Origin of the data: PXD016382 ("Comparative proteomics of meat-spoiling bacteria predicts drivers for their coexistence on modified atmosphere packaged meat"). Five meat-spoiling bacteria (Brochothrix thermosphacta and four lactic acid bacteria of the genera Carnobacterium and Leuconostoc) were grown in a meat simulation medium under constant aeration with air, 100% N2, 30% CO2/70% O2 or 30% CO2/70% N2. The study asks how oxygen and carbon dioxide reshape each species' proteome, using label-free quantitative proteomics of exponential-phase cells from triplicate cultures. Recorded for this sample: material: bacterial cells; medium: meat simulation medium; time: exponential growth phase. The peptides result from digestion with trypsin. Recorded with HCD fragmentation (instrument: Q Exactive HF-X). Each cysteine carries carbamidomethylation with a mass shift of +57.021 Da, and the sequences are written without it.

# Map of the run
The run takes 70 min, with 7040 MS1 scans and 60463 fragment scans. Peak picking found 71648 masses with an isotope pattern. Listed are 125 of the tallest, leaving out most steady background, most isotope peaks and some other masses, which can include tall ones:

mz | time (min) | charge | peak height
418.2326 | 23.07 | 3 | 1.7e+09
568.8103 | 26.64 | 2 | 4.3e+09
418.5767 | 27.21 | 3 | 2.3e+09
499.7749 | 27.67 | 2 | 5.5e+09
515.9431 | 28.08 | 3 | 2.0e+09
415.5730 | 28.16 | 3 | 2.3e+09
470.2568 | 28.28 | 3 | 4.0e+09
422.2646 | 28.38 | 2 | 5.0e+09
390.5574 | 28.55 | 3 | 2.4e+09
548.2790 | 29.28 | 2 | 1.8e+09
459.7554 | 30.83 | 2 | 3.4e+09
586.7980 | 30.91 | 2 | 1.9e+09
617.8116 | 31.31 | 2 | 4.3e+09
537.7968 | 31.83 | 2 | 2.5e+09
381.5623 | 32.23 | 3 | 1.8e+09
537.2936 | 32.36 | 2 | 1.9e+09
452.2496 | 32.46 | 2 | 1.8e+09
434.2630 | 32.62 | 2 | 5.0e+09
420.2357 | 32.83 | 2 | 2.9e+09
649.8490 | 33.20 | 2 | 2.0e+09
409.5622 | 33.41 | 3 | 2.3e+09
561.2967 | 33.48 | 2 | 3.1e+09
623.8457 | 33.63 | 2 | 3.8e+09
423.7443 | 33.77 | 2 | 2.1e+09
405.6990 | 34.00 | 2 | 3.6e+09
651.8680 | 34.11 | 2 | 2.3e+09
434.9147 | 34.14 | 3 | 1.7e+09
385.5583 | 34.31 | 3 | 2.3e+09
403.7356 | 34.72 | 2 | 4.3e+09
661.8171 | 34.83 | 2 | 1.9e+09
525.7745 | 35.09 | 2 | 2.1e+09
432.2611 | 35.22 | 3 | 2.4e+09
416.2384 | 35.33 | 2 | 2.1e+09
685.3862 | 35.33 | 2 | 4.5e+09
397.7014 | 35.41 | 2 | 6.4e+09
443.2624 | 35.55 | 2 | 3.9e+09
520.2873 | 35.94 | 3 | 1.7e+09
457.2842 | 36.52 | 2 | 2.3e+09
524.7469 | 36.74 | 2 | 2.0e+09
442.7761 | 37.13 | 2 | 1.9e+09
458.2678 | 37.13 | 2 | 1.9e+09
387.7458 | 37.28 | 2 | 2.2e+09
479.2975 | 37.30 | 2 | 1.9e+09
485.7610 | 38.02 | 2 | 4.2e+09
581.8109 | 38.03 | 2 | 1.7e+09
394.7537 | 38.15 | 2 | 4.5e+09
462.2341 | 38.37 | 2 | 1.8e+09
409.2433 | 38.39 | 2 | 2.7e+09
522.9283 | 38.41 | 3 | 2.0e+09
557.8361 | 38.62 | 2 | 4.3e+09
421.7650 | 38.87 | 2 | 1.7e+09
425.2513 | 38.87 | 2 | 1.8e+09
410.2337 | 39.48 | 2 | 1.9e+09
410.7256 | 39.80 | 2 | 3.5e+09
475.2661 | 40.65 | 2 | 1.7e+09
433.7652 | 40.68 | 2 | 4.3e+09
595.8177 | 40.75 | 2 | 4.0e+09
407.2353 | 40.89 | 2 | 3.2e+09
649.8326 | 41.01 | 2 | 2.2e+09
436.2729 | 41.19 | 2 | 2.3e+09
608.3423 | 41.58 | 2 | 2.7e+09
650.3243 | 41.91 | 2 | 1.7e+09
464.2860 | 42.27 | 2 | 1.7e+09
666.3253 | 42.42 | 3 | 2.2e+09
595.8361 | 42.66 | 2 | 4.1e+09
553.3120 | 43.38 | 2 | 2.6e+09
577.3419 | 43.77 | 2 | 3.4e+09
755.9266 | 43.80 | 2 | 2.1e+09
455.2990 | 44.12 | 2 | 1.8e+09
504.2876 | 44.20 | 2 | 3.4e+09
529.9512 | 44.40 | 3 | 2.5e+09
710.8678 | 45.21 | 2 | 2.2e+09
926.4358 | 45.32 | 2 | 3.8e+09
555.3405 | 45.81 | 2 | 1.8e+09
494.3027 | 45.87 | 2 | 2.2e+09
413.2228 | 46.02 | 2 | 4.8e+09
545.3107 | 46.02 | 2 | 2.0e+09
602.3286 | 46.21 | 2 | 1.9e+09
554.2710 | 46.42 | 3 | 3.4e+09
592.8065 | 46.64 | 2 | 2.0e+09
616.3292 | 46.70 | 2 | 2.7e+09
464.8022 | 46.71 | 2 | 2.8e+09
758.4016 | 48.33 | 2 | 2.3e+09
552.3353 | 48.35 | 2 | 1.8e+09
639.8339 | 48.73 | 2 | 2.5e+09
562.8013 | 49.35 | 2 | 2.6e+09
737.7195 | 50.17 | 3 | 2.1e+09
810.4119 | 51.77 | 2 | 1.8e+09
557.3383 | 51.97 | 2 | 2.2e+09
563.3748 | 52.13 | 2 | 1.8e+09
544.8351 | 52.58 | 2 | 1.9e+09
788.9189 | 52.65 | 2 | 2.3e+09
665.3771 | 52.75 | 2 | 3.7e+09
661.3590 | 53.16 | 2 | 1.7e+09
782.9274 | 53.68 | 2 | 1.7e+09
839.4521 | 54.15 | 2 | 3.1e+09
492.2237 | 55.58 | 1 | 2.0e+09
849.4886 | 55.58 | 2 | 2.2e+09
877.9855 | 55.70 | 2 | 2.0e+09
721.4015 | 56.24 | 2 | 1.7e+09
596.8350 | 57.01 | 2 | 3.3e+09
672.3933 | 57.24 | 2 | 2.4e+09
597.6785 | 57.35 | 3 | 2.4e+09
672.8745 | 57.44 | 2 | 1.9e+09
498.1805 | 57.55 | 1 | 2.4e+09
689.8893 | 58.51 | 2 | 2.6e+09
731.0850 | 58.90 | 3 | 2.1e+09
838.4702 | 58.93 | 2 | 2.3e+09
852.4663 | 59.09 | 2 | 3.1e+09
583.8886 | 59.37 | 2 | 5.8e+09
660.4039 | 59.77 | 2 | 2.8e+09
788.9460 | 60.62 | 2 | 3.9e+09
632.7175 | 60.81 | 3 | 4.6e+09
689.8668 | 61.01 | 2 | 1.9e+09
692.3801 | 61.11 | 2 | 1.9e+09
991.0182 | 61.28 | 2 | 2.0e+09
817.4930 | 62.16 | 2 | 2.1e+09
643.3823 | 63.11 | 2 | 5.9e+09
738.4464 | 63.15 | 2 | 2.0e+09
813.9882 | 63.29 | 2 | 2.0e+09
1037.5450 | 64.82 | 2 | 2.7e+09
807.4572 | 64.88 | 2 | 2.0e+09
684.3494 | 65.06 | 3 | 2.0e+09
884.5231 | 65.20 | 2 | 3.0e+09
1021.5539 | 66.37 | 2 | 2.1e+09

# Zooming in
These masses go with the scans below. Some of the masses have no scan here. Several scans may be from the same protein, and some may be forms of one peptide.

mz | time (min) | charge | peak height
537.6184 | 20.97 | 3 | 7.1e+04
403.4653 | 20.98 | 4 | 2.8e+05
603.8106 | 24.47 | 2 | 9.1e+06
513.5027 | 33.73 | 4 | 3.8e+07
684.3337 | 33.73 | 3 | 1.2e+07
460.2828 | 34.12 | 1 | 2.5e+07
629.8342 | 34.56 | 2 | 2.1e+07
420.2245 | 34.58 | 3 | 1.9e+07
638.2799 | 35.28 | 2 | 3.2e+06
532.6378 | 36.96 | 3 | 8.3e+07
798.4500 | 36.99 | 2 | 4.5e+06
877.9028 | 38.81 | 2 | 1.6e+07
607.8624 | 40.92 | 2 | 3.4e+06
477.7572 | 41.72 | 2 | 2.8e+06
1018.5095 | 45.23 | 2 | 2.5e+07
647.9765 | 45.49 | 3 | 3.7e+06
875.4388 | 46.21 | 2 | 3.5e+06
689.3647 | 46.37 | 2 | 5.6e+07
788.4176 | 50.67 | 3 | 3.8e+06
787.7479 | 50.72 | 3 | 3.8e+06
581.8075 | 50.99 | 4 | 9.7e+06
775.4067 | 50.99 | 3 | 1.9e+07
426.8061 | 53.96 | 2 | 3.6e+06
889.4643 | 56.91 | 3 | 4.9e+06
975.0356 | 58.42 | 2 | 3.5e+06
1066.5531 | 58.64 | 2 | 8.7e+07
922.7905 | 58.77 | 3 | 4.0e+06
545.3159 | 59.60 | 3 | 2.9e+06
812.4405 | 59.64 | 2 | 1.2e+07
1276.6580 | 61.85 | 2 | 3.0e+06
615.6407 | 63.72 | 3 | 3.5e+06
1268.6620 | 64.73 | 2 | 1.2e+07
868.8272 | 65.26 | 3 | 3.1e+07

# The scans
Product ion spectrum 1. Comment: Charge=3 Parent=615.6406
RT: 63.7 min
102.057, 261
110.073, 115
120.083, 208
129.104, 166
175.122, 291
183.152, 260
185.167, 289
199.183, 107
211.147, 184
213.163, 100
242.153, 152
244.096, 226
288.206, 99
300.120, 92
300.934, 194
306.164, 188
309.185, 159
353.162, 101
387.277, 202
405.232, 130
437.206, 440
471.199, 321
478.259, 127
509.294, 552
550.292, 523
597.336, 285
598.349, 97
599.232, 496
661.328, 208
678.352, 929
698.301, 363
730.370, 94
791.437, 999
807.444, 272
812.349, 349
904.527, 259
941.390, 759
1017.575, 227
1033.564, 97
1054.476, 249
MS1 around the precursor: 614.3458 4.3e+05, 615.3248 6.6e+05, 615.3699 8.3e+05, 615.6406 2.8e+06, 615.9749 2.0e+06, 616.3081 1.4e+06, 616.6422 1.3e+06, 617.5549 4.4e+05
Matched peaks: {"102.057": "imm(E)", "110.073": "imm(H)", "175.122": "y1", "242.153": "internal LQ", "244.096": "internal NE", "300.120": "b5++", "306.164": "y2", "353.162": "b3", "437.206": "y3", "471.199": "b8++", "550.292": "y4", "599.232": "b5", "661.328": "y5-NH3", "678.352": "y5", "698.301": "b6", "791.437": "y6", "812.349": "b7", "904.527": "y7", "941.390": "b8", "1033.564": "y8", "1054.476": "b9"}
Call: HSQMDVNELLQLMMR
Probability correct: 99%
Other candidates: none

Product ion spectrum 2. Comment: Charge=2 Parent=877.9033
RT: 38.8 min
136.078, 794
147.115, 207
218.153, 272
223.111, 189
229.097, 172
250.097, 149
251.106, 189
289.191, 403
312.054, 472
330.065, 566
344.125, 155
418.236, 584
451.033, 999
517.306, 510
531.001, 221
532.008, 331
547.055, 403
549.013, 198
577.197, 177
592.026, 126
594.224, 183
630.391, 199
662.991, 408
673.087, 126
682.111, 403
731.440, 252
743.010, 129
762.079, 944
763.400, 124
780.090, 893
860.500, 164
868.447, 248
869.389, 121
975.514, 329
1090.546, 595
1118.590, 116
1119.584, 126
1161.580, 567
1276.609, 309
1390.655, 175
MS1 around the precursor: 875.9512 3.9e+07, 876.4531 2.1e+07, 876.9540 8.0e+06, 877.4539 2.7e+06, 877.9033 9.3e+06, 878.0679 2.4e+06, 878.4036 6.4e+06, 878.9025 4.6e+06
Matched peaks: {"136.078": "imm(Y)", "147.115": "y1", "218.153": "y2", "223.111": "a2", "229.097": "internal NN", "251.106": "b2", "289.191": "y3", "344.125": "internal NND", "418.236": "y4", "517.306": "y5", "577.197": "b5-NH3", "594.224": "b5", "630.391": "y6", "731.440": "y7", "869.389": "precursor-NH3++", "975.514": "y9", "1090.546": "y10", "1161.580": "y11", "1276.609": "y12", "1390.655": "y13"}
Call: YSNNDADDETIVEAAK
Probability correct: 99%
Other candidates: none

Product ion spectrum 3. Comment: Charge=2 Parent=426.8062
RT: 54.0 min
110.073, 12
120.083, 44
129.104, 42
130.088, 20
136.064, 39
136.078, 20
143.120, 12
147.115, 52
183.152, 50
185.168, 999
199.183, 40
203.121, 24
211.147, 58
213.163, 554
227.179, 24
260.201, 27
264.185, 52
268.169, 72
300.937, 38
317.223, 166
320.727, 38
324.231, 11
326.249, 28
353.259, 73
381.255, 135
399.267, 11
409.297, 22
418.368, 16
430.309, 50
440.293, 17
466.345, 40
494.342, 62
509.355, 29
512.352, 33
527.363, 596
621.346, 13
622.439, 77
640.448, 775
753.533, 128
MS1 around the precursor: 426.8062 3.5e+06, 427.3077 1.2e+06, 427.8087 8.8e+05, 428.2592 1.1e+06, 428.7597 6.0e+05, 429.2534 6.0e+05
Matched peaks: {"129.104": "y1-H2O", "130.088": "y1-NH3", "147.115": "y1", "183.152": "internal LP-CO", "185.168": "a2", "199.183": "internal IL-CO", "211.147": "internal LP", "213.163": "b2", "227.179": "internal IL", "260.201": "y2", "264.185": "y5++", "268.169": "internal PIG", "317.223": "y3", "320.727": "y6++", "324.231": "internal ILP", "326.249": "b3", "381.255": "internal LPIG", "430.309": "y4", "527.363": "y5", "640.448": "y6", "753.533": "y7"}
Call: VILPIGLK
Probability correct: 99%
Other candidates: none

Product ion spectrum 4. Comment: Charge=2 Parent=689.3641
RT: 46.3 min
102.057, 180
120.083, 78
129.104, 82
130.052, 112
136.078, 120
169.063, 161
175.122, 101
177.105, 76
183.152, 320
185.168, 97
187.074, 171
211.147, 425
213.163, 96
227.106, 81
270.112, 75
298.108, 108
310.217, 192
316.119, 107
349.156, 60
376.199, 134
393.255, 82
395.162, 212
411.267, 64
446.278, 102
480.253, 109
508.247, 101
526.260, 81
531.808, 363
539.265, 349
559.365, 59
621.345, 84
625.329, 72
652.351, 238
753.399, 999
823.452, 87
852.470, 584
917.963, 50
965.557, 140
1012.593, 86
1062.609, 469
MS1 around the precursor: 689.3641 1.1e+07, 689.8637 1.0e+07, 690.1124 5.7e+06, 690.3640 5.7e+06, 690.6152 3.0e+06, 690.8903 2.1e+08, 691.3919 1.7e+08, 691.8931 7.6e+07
Matched peaks: {"102.057": "a1", "136.078": "imm(Y)", "169.063": "b2-H2O", "175.122": "y1", "183.152": "internal PL-CO", "185.168": "internal LV-CO", "187.074": "b2", "211.147": "internal PL", "213.163": "internal LV", "227.106": "internal EP", "298.108": "b3-H2O", "310.217": "internal PLV", "316.119": "b3", "376.199": "y3", "395.162": "b4-H2O", "411.267": "internal PLVT", "508.247": "b5-H2O", "526.260": "b5", "531.808": "y9++", "539.265": "y4", "625.329": "b6", "652.351": "y5", "753.399": "y6", "852.470": "y7", "965.557": "y8", "1062.609": "y9"}
Call: EGEPLVTIYSNR
Probability correct: 99%
Other candidates: none

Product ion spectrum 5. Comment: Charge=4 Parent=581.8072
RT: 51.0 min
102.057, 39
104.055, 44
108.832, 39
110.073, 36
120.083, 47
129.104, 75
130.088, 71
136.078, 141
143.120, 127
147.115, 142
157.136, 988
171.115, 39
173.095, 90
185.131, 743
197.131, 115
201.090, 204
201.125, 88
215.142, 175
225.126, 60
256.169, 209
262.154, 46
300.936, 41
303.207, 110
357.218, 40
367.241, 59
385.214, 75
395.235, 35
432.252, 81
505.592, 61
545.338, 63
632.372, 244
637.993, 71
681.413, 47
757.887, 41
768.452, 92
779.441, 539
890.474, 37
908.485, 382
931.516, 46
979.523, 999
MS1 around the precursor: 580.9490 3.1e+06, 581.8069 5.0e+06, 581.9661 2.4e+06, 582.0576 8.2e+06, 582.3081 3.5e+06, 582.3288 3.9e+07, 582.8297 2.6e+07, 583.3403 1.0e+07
Matched peaks: {"102.057": "a1", "104.055": "imm(M)", "110.073": "imm(H)", "129.104": "y1-H2O", "130.088": "y1-NH3", "136.078": "imm(Y)", "147.115": "y1", "215.142": "a2", "225.126": "b2-H2O", "395.235": "b4-H2O", "637.993": "y16+++", "681.413": "y6", "768.452": "y7", "931.516": "y8"}
Call: ELGLLNNHIEEMYSGHQLVK
Probability correct: 90%
Other candidates: none
Another precursor seems to contribute: ALAEFSIEGVK (2+), giving b2 185.131, b3 256.169, y3 303.207, b4 385.214, y4 432.252, y5 545.338, y6 632.372, y7 779.441, y8 908.485, y9 979.523

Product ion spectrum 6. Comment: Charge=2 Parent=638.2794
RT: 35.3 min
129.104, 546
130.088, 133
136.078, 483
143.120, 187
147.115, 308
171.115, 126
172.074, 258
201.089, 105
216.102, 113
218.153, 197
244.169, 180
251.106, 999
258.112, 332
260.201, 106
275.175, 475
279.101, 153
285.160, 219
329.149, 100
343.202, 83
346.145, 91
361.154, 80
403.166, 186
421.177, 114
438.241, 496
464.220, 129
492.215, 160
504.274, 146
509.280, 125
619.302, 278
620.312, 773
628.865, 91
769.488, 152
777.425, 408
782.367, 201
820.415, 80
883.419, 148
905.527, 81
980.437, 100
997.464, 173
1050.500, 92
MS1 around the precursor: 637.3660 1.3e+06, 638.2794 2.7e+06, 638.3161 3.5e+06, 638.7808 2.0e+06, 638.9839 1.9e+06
Matched peaks: {"129.104": "y1-H2O", "130.088": "y1-NH3", "136.078": "imm(Y)", "147.115": "y1", "251.106": "a2", "260.201": "y2", "279.101": "b2", "504.274": "y4", "619.302": "y5", "782.367": "y6", "883.419": "y7", "980.437": "y8-NH3", "997.464": "y8"}
Call: DYNTYN(+0.98)DEIK
Probability correct: 99%
Other candidates: none

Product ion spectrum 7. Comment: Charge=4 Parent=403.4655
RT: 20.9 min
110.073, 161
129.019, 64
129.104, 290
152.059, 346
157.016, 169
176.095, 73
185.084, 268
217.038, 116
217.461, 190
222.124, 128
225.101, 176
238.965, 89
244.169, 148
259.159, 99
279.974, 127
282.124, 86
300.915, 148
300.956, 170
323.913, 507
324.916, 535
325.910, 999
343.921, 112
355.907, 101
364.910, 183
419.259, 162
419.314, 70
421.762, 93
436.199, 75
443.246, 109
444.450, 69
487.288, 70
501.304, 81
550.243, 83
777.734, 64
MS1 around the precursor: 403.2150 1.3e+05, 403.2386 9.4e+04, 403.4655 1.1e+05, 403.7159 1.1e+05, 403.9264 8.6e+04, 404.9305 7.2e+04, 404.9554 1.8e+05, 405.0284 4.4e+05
Matched peaks: {"110.073": "imm(H)", "129.104": "y1-H2O", "225.101": "b2", "244.169": "y2", "282.124": "b3", "421.762": "y7++", "436.199": "b5", "487.288": "y8++", "501.304": "y4", "550.243": "b6"}
Call: SHGPGNSMNKVEKPK picked at isotope +1
Probability correct: 99%
Other candidates: none

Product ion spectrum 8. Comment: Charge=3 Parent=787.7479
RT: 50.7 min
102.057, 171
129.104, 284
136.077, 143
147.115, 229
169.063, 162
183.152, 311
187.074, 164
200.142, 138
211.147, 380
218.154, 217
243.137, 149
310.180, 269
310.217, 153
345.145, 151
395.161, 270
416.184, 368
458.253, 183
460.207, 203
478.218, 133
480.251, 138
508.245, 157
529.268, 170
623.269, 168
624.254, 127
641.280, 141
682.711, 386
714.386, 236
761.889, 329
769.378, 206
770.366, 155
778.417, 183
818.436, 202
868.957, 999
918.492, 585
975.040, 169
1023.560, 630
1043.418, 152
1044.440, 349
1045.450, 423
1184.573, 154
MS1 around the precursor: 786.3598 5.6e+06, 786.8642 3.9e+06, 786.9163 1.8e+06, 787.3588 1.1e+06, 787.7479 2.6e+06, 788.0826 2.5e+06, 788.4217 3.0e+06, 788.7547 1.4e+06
Matched peaks: {"102.057": "a1", "129.104": "y1-H2O", "136.077": "imm(Y)", "147.115": "y1", "169.063": "b2-H2O", "183.152": "internal PL-CO", "187.074": "b2", "200.142": "y2-H2O", "211.147": "internal PL", "218.154": "y2", "310.217": "internal PLV", "395.161": "b4-H2O", "508.245": "b5-H2O", "682.711": "y18+++", "761.889": "y13++", "818.436": "y14++", "868.957": "y15++", "918.492": "y16++", "975.040": "y17++", "1023.560": "y18++"}
Call: EGEPLVTIYSNRENVDDVIAK
Probability correct: 90%
Other candidates: none

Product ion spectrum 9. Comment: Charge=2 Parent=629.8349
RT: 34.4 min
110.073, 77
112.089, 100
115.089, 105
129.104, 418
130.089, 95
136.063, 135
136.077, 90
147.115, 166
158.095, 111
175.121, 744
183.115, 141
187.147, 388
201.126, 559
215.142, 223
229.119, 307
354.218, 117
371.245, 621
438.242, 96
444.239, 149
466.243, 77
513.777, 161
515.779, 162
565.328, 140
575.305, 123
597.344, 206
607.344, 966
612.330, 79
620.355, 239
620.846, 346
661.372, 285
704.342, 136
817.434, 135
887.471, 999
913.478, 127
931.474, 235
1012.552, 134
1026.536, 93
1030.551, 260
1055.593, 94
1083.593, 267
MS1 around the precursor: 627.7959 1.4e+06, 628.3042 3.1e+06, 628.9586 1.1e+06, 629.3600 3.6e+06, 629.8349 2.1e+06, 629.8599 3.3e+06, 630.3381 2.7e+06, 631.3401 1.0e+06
Matched peaks: {"110.073": "imm(H)", "129.104": "y1-H2O", "130.089": "y1-NH3", "136.077": "imm(Y)", "147.115": "y1", "201.126": "a2", "229.119": "b2", "438.242": "y3", "466.243": "y7++", "515.779": "y8++", "575.305": "y4", "704.342": "y5", "817.434": "y6", "913.478": "y7-H2O", "931.474": "y7", "1012.552": "y8-H2O", "1030.551": "y8"}
Call: EVVNLEHYQK
Probability correct: 99%
Other candidates: none

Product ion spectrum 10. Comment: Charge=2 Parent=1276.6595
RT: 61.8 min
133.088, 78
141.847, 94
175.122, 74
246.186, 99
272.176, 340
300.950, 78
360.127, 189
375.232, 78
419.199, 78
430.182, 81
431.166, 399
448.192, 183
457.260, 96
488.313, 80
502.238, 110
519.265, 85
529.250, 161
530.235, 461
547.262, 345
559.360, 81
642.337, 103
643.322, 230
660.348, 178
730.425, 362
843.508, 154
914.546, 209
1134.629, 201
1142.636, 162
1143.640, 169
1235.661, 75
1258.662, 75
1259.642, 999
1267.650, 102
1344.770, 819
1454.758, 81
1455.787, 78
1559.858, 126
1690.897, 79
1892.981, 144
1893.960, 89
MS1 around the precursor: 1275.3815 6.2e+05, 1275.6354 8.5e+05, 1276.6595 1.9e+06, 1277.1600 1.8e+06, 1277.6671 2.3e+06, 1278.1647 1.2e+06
Matched peaks: {"246.186": "y2", "360.127": "b3-NH3", "375.232": "y3", "419.199": "internal TM(+15.99)AV", "430.182": "b4-H2O", "431.166": "b4-NH3", "448.192": "b4", "488.313": "y4", "519.265": "a5", "529.250": "b5-H2O", "530.235": "b5-NH3", "547.262": "b5", "559.360": "y5", "642.337": "b6-H2O", "643.322": "b6-NH3", "660.348": "b6", "730.425": "y7", "843.508": "y8", "914.546": "y9", "1134.629": "y11", "1267.650": "precursor-H2O++", "1344.770": "y13", "1455.787": "y14-NH3", "1559.858": "y15", "1690.897": "y16", "1892.981": "y18"}
Call: QTM(+15.99)AVISDMSQPLGYAIGNALEVK
Probability correct: 90%
Other candidates: none

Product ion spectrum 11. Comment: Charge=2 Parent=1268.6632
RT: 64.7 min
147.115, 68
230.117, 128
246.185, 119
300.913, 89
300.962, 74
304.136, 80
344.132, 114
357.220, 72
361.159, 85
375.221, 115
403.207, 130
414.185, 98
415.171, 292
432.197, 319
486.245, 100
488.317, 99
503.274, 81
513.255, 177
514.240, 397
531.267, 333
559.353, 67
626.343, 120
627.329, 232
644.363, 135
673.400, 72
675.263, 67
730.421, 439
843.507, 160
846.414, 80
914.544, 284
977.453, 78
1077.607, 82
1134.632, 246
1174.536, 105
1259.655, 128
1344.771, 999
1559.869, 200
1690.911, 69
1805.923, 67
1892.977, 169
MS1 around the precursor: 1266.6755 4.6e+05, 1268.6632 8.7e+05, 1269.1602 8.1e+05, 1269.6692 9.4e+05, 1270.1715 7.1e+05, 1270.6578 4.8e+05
Relative to scan 10, the neutral mass is about 15.99 Da lighter. The peaks in common include that scan's y7, y8, y9, y11, y13, y15, y16 and y18. Shifted by that mass: scan 10's b4 to 432.197, b5 to 531.267.
Matched peaks: {"147.115": "y1", "230.117": "b2", "246.185": "y2", "304.136": "internal TMA", "344.132": "b3-NH3", "357.220": "y3-H2O", "361.159": "b3", "403.207": "internal TMAV", "414.185": "b4-H2O", "415.171": "b4-NH3", "432.197": "b4", "488.317": "y4", "503.274": "a5", "513.255": "b5-H2O", "514.240": "b5-NH3", "531.267": "b5", "559.353": "y5", "626.343": "b6-H2O", "627.329": "b6-NH3", "673.400": "y6", "730.421": "y7", "843.507": "y8", "846.414": "b8", "914.544": "y9", "977.453": "b9", "1077.607": "y10", "1134.632": "y11", "1174.536": "b11-H2O", "1259.655": "precursor-H2O++", "1344.771": "y13", "1559.869": "y15", "1690.911": "y16", "1805.923": "y17", "1892.977": "y18"}
Call: QTMAVISDMSQPLGYAIGNALEVK
Probability correct: 99%
Other candidates: none

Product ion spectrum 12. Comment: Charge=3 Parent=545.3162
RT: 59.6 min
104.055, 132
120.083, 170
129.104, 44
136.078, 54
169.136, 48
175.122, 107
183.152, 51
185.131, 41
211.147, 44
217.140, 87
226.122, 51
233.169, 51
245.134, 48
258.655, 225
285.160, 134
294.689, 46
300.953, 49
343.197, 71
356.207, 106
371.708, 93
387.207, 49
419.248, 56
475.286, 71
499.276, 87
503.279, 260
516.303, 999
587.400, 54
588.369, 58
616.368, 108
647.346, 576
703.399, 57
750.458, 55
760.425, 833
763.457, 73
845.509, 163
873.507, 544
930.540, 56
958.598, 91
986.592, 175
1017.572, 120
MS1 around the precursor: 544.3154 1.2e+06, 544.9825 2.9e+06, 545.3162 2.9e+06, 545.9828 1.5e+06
Matched peaks: {"104.055": "imm(M)", "120.083": "imm(F)", "175.122": "y1", "183.152": "internal PL-CO", "211.147": "internal PL", "217.140": "internal IM-CO", "245.134": "internal IM", "258.655": "y4++", "343.197": "b6-H2O++", "356.207": "b3", "371.708": "b7-H2O++", "419.248": "y3", "475.286": "a4", "499.276": "y4-NH3", "503.279": "b4", "516.303": "y4", "588.369": "a5", "616.368": "b5", "647.346": "y5", "703.399": "b6", "760.425": "b7", "845.509": "a8", "873.507": "b8", "930.540": "y8", "958.598": "a9", "986.592": "b9", "1017.572": "y9"}
Call: RAQFISGLIMPLMR picked at isotope +1
Probability correct: 99%
Other candidates: none

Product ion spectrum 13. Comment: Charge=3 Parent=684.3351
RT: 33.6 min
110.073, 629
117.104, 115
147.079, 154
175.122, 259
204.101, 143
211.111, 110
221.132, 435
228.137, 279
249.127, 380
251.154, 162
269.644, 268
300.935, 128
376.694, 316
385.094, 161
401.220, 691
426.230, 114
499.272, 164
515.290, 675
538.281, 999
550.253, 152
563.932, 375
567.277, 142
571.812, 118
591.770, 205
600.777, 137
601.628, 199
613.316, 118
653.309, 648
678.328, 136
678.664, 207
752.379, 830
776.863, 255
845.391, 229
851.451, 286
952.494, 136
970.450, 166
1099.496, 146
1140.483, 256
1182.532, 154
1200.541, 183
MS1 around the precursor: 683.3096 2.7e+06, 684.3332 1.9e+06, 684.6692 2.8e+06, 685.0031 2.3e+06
Matched peaks: {"110.073": "imm(H)", "175.122": "y1", "221.132": "a2", "249.127": "b2", "251.154": "internal LH", "269.644": "y4++", "376.694": "y6++", "401.220": "y3", "426.230": "y7++", "499.272": "b4", "538.281": "y4", "550.253": "b10++", "563.932": "y15+++", "591.770": "b11-H2O++", "600.777": "b11++", "601.628": "y16+++", "613.316": "b5", "653.309": "y5", "678.328": "precursor-H2O+++", "678.664": "precursor-NH3+++", "752.379": "y6", "776.863": "y14++", "845.391": "y15++", "851.451": "y7", "952.494": "y8", "970.450": "b9", "1099.496": "b10", "1182.532": "b11-H2O", "1200.541": "b11"}
Call: TFLHNQGGDETVVDHPER
Probability correct: 99%
Other candidates: none

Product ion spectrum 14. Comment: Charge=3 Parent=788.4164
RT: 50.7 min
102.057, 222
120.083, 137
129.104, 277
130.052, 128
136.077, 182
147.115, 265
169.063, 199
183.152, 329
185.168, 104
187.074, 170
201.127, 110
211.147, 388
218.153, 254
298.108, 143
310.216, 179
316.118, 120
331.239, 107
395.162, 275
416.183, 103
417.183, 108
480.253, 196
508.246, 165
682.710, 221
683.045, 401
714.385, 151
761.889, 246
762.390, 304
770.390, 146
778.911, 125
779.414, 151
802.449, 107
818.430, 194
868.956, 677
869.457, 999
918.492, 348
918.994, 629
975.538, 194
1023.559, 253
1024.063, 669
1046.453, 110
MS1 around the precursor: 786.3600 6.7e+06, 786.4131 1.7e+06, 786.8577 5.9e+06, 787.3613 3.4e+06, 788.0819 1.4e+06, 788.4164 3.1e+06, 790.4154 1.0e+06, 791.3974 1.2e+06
Matched peaks: {"102.057": "a1", "129.104": "y1-H2O", "136.077": "imm(Y)", "147.115": "y1", "169.063": "b2-H2O", "187.074": "b2", "201.127": "y2-NH3", "218.153": "y2", "298.108": "b3-H2O", "310.216": "internal PLV", "316.118": "b3", "331.239": "y3", "395.162": "b4-H2O", "508.246": "b5-H2O", "682.710": "y18+++", "683.045": "y18+++ isotope", "761.889": "y13++", "762.390": "y13++ isotope", "818.430": "y14++", "868.956": "y15++", "869.457": "y15++ isotope", "918.492": "y16++", "918.994": "y16++ isotope", "1023.559": "y18++", "1024.063": "y18++ isotope"}
Call: EGEPLVTIYSNRENVDDVIAK picked at isotope +2
Probability correct: 90%
Other candidates: none

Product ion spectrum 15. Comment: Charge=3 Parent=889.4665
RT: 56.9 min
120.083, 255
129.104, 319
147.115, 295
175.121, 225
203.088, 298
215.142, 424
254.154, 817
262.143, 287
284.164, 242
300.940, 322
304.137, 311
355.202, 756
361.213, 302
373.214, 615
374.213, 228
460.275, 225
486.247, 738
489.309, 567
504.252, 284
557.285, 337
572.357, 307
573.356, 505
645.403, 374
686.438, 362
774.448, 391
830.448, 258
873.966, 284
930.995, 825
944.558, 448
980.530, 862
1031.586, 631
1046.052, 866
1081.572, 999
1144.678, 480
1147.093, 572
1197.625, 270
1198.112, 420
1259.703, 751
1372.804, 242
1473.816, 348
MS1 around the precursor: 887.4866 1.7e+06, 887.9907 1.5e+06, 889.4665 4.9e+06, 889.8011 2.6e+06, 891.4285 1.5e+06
Matched peaks: {"129.104": "y1-H2O", "147.115": "y1", "203.088": "internal MA", "215.142": "internal LT", "254.154": "b3-H2O", "262.143": "y2", "304.137": "internal TMA", "355.202": "b4-H2O", "361.213": "y3", "373.214": "b4", "486.247": "b5-H2O", "489.309": "y4", "504.252": "b5", "557.285": "b6-H2O", "645.403": "y6", "774.448": "y7", "830.448": "y16++", "873.966": "y17++", "930.995": "y18++", "944.558": "y9", "980.530": "y19++", "1031.586": "y10", "1046.052": "y20++", "1081.572": "y21++", "1144.678": "y11", "1147.093": "y22++", "1197.625": "y23++", "1259.703": "y12", "1372.804": "y13"}
Call: ASLTMAMVNSGETIDLSGIEGVKVDK picked at isotope +1
Probability correct: 90%
Other candidates: none

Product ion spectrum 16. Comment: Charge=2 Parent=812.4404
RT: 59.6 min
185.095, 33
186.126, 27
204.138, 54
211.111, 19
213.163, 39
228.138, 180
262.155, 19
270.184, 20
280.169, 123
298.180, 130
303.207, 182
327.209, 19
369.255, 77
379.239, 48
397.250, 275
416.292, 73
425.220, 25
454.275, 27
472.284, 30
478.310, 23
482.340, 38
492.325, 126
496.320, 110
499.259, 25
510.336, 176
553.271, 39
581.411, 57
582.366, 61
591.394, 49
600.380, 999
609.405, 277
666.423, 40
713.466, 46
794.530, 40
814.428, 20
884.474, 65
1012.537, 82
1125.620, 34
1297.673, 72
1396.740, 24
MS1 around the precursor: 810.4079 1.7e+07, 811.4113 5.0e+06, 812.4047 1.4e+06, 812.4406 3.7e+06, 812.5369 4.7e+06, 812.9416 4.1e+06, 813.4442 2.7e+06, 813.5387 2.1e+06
Matched peaks: {"211.111": "b2-NH3", "228.138": "b2", "262.155": "y2", "327.209": "b3", "425.220": "y3", "499.259": "b5", "884.474": "y7", "1012.537": "y8", "1125.620": "y9", "1297.673": "y11", "1396.740": "y12"}
Call: INVGDIQAFIQYSR
Probability correct: 99%
Other candidates: none

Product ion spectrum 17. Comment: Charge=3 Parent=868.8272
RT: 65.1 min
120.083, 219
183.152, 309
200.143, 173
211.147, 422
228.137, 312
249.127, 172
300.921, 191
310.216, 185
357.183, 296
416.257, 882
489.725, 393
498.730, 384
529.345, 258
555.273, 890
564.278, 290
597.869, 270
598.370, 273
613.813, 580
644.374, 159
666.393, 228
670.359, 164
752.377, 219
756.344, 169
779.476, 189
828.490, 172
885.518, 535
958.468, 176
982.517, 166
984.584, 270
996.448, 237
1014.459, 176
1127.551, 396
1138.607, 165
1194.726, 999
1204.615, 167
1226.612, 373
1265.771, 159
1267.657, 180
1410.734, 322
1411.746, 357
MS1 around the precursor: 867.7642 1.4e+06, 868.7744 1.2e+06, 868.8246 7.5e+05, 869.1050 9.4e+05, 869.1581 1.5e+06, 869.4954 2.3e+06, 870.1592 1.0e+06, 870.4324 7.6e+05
Matched peaks: {"183.152": "internal PL-CO", "200.143": "y2-H2O", "211.147": "internal PL", "228.137": "internal VGA", "310.216": "internal PLV", "357.183": "internal GALD", "416.257": "y4", "498.730": "b11-H2O++", "529.345": "y5", "555.273": "b12-H2O++", "564.278": "b12++", "597.869": "y12++", "598.370": "y12++ isotope", "613.813": "b13++", "644.374": "y6", "670.359": "b14++", "828.490": "y8", "885.518": "y9", "984.584": "y10", "996.448": "b11-H2O", "1014.459": "b11", "1127.551": "b12", "1194.726": "y12", "1226.612": "b13", "1265.771": "y13", "1410.734": "b15", "1411.746": "b15 isotope"}
Call: HSTGGVGDTTTLVLAPLVGALDIPTAK
Probability correct: 90%
Other candidates: none

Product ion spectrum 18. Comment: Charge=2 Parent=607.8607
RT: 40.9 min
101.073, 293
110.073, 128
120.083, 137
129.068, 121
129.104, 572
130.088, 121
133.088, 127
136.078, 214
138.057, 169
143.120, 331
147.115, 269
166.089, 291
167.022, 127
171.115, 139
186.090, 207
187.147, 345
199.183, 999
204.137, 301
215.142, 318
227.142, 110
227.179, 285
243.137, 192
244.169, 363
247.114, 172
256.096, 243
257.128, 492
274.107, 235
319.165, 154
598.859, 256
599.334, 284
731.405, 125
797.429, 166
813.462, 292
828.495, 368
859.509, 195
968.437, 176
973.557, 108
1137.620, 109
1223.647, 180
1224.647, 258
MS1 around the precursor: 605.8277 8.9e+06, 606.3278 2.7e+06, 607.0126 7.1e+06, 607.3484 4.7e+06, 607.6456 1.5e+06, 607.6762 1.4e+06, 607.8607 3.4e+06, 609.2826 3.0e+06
Matched peaks: {"129.104": "y1-H2O", "130.088": "y1-NH3", "147.115": "y1", "204.137": "y2", "215.142": "a2", "243.137": "b2", "319.165": "y3", "598.859": "precursor-H2O++", "731.405": "y7", "859.509": "y8"}
Call: ELLKEVIAN(+0.98)GK
Probability correct: 80%
Other candidates: none of these - 20%

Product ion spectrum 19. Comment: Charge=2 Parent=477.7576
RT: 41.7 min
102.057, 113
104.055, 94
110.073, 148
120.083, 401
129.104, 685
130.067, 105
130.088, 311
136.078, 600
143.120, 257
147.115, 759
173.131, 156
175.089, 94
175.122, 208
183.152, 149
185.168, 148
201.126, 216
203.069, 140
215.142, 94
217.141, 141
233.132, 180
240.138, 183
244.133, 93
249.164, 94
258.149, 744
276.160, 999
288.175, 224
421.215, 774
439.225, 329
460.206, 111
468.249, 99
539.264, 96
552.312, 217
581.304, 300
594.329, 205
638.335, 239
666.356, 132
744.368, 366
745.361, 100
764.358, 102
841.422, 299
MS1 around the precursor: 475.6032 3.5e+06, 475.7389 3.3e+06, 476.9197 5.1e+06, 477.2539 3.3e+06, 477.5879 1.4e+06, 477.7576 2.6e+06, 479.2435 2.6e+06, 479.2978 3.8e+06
Matched peaks: {"102.057": "imm(E)", "120.083": "imm(F)", "129.104": "y1-H2O", "130.088": "y1-NH3", "136.078": "imm(Y)", "147.115": "y1", "183.152": "a2", "258.149": "y2-H2O", "276.160": "y2", "421.215": "y7++", "581.304": "y5", "744.368": "y6", "841.422": "y7"}
Call: LPYSFAEK
Probability correct: 90%
Other candidates: none

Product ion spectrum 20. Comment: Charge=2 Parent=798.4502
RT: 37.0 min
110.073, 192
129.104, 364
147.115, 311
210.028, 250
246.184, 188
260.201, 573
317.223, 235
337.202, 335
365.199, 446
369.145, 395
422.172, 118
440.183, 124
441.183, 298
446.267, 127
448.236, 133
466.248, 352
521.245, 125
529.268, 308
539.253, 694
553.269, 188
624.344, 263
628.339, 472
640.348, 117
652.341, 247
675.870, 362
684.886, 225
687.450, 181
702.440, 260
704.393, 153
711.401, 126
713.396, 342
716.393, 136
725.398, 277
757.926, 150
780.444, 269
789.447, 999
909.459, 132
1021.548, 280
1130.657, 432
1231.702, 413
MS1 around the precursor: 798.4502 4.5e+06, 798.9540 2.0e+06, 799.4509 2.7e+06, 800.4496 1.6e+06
Matched peaks: {"110.073": "imm(H)", "129.104": "y1-H2O", "147.115": "y1", "246.184": "y2", "317.223": "y3", "337.202": "a4", "365.199": "b4", "446.267": "y4", "448.236": "b5-H2O", "466.248": "b5", "640.348": "b13++", "675.870": "b14++", "684.886": "y13++", "687.450": "y6", "704.393": "y14-H2O++", "713.396": "y14++", "716.393": "b15-H2O++", "725.398": "b15++", "789.447": "precursor-H2O++", "909.459": "b10", "1130.657": "y11", "1231.702": "y12"}
Call: GLGHTGGTIDKLEAVK
Probability correct: 99%
Other candidates: none

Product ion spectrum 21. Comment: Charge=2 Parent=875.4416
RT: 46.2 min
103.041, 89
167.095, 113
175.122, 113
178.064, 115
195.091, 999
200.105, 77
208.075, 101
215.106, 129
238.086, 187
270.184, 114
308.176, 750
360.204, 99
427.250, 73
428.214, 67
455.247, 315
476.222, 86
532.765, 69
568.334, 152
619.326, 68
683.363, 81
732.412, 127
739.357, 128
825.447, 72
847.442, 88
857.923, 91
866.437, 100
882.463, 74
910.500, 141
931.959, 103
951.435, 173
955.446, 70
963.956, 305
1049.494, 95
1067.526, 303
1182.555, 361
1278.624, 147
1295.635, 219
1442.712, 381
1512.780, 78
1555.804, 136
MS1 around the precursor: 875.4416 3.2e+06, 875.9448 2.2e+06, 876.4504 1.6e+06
Matched peaks: {"167.095": "a2", "175.122": "y1", "195.091": "b2", "308.176": "b3", "427.250": "a4", "455.247": "b4", "568.334": "b5", "619.326": "y5", "683.363": "b6", "732.412": "y6", "847.442": "y7", "866.437": "precursor-H2O++", "1067.526": "y9", "1182.555": "y10", "1278.624": "y11-NH3", "1295.635": "y11", "1442.712": "y12", "1555.804": "y13"}
Call: GHIFIDGYDIQSQTR
Probability correct: 99%
Other candidates: none

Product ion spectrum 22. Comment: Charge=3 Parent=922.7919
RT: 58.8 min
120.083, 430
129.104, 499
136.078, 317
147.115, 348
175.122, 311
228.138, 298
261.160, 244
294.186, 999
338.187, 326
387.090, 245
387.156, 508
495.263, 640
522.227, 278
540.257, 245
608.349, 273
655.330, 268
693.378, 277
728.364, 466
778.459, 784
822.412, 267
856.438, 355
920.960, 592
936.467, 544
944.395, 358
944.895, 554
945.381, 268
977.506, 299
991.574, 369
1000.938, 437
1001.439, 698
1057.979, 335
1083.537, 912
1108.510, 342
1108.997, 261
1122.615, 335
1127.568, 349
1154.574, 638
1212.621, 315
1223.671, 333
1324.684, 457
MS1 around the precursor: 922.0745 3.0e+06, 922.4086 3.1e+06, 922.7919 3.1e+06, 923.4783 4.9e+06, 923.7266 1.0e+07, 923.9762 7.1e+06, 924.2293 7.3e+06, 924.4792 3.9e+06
Matched peaks: no ion series assigned
Call: unknown

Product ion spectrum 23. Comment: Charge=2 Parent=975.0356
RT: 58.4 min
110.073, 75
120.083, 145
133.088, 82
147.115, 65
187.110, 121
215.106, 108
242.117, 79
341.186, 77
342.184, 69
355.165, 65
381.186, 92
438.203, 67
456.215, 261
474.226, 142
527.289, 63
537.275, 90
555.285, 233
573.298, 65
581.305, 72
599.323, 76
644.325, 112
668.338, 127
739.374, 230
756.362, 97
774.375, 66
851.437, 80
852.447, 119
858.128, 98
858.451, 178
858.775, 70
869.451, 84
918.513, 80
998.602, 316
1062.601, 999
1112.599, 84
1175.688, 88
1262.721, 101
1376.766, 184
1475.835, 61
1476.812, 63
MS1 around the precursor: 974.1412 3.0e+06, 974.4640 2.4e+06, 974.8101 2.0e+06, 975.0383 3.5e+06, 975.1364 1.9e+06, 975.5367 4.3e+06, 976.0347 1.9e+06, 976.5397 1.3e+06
Matched peaks: {"147.115": "y1", "187.110": "a2", "215.106": "b2", "355.165": "b4-H2O", "381.186": "y3", "456.215": "b5-H2O", "474.226": "b5", "555.285": "b6-H2O", "573.298": "b6", "581.305": "y5", "668.338": "y6", "739.374": "y7", "756.362": "b8-H2O", "774.375": "b8", "869.451": "b9-H2O", "998.602": "y10-CH4SO", "1062.601": "y10", "1175.688": "y11", "1262.721": "y12", "1376.766": "y13", "1475.835": "y14"}
Call: DVTGTVNSIPLIASSIM(+15.99)SK
Probability correct: 99%
Other candidates: none

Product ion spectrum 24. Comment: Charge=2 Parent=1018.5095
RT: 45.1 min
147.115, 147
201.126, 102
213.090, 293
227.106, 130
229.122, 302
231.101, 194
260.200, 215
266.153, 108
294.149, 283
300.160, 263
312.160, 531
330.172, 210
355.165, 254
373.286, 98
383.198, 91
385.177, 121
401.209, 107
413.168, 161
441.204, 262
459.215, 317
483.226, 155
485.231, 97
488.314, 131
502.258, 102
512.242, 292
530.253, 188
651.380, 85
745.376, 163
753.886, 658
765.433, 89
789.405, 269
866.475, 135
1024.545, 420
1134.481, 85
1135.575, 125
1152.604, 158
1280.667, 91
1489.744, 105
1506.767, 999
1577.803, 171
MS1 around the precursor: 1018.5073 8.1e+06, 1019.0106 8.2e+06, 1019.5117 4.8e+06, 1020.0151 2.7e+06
Matched peaks: {"147.115": "y1", "201.126": "internal TV", "213.090": "b2-H2O", "227.106": "internal PE", "229.122": "internal VE", "231.101": "b2", "260.200": "y2", "300.160": "internal VEA", "312.160": "b3-H2O", "330.172": "b3", "355.165": "internal PEQ", "373.286": "y3", "401.209": "internal TVEA", "441.204": "b4-H2O", "459.215": "b4", "483.226": "internal PEQQ", "488.314": "y4", "502.258": "a5", "512.242": "b5-H2O", "530.253": "b5", "651.380": "y5", "745.376": "y13-NH3++", "753.886": "y13++", "789.405": "y14++", "866.475": "y7", "1024.545": "y9", "1135.575": "y10-NH3", "1152.604": "y10", "1280.667": "y11", "1489.744": "y13-NH3", "1506.767": "y13", "1577.803": "y14"}
Call: ETVEAPEQQGTTNYDILK
Probability correct: 99%
Other candidates: none

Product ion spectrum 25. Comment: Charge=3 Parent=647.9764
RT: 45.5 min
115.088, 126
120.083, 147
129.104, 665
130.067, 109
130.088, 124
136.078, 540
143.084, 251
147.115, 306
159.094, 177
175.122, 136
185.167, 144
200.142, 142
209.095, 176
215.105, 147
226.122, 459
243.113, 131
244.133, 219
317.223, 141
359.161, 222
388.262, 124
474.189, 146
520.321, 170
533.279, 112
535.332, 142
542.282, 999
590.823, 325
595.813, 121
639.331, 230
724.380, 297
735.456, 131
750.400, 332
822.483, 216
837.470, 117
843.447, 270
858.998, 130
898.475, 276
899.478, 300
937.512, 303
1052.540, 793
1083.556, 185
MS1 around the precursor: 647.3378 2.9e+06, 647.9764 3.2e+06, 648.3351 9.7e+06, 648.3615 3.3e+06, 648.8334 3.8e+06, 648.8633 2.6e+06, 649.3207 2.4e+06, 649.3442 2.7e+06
Matched peaks: {"120.083": "imm(F)", "130.088": "y1-NH3", "136.078": "imm(Y)", "147.115": "y1", "159.094": "imm(W)", "243.113": "b2", "843.447": "y7"}
Call: NQYTTSSWEPSFVEHK picked at isotope +2
Probability correct: 25%
Other candidates: none of these - 75%

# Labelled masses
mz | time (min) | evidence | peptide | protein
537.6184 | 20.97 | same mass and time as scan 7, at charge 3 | SHGPGNSMNKVEKPK picked at isotope +1 | ABC transporter ATP-binding protein (A0A1D2L2S1)
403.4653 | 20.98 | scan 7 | SHGPGNSMNKVEKPK picked at isotope +1 | ABC transporter ATP-binding protein (A0A1D2L2S1)
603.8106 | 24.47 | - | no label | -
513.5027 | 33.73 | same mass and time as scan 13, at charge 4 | TFLHNQGGDETVVDHPER | pdp
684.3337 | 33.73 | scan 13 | TFLHNQGGDETVVDHPER | pdp
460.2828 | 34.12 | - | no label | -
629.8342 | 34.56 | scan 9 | EVVNLEHYQK | rnyA
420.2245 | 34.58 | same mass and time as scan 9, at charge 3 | EVVNLEHYQK | rnyA
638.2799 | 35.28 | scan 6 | DYNTYN(+0.98)DEIK | gpsB
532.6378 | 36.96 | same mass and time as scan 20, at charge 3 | GLGHTGGTIDKLEAVK | pdp
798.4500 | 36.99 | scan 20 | GLGHTGGTIDKLEAVK | pdp
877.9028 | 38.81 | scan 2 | YSNNDADDETIVEAAK | ABC transporter ATP-binding protein (A0A1D2L2S1)
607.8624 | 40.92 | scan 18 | ELLKEVIAN(+0.98)GK (uncertain) | pdp, if the peptide is right
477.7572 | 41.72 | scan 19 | LPYSFAEK | Sigma factor regulator C-terminal domain-containing protein (A0A1D2LK05)
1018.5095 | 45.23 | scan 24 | ETVEAPEQQGTTNYDILK | gpsB
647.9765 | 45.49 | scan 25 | NQYTTSSWEPSFVEHK picked at isotope +2 (only a guess) | Uncharacterized protein (A0A2X0QH18), if the peptide is right
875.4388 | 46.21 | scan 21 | GHIFIDGYDIQSQTR | ABC transporter ATP-binding protein (A0A1D2L2S1)
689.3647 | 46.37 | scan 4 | EGEPLVTIYSNR | pdp
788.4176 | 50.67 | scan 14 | EGEPLVTIYSNRENVDDVIAK picked at isotope +2 | pdp
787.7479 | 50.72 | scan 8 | EGEPLVTIYSNRENVDDVIAK | pdp
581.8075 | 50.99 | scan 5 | ELGLLNNHIEEMYSGHQLVK | ABC transporter ATP-binding protein (A0A1D2L2S1)
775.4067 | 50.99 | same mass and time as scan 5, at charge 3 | ELGLLNNHIEEMYSGHQLVK | ABC transporter ATP-binding protein (A0A1D2L2S1)
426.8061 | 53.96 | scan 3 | VILPIGLK | Sigma factor regulator C-terminal domain-containing protein (A0A1D2LK05)
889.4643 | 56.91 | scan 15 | ASLTMAMVNSGETIDLSGIEGVKVDK picked at isotope +1 | -
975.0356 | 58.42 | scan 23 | DVTGTVNSIPLIASSIM(+15.99)SK | pdp
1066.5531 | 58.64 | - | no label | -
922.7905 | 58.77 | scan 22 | no label | -
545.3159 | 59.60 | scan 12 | RAQFISGLIMPLMR picked at isotope +1 | ABC transporter ATP-binding protein (A0A1D2L2S1)
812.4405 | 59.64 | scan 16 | INVGDIQAFIQYSR | ABC transporter ATP-binding protein (A0A1D2L2S1)
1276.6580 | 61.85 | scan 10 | QTM(+15.99)AVISDMSQPLGYAIGNALEVK | pdp
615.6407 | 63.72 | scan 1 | HSQMDVNELLQLMMR | rnyA
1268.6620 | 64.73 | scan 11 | QTMAVISDMSQPLGYAIGNALEVK | pdp
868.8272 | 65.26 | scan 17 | HSTGGVGDTTTLVLAPLVGALDIPTAK | pdp

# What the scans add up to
- Scans 1 and 9: 2 peptides of Master regulator for biofilm formation via regulation of RNase Y (rnyA, A0A1D2L3A4). These scans cover residues 53-62 and 91-105 of its 122 residues.
- Scans 2, 5, 7, 12, 16 and 21: 6 peptides of ABC transporter ATP-binding protein (BTBSAS_160006, A0A1D2L2S1). These scans cover residues 2-16, 215-234, 259-272, 295-308, 417-431 and 458-473 of its 602 residues.
- Scans 3 and 19: 2 peptides of Sigma factor regulator C-terminal domain-containing protein (CNY62_00565, A0A1D2LK05). These scans cover residues 193-200 and 282-289 of its 407 residues.
- Scans 4, 8, 10, 11, 13, 14, 17, 20 and 23: 7 peptides of Pyrimidine-nucleoside phosphorylase (pdp, A0A2X0QIN5). These scans cover residues 82-108, 113-128, 169-187, 231-254, 311-328 and 390-410 of its 433 residues. Scan 18 may belong here too.
- Scans 6 and 24: 2 peptides of Cell division protein (gpsB, A0A1D2KLB5). These scans cover residues 40-49 and 71-88 of its 104 residues.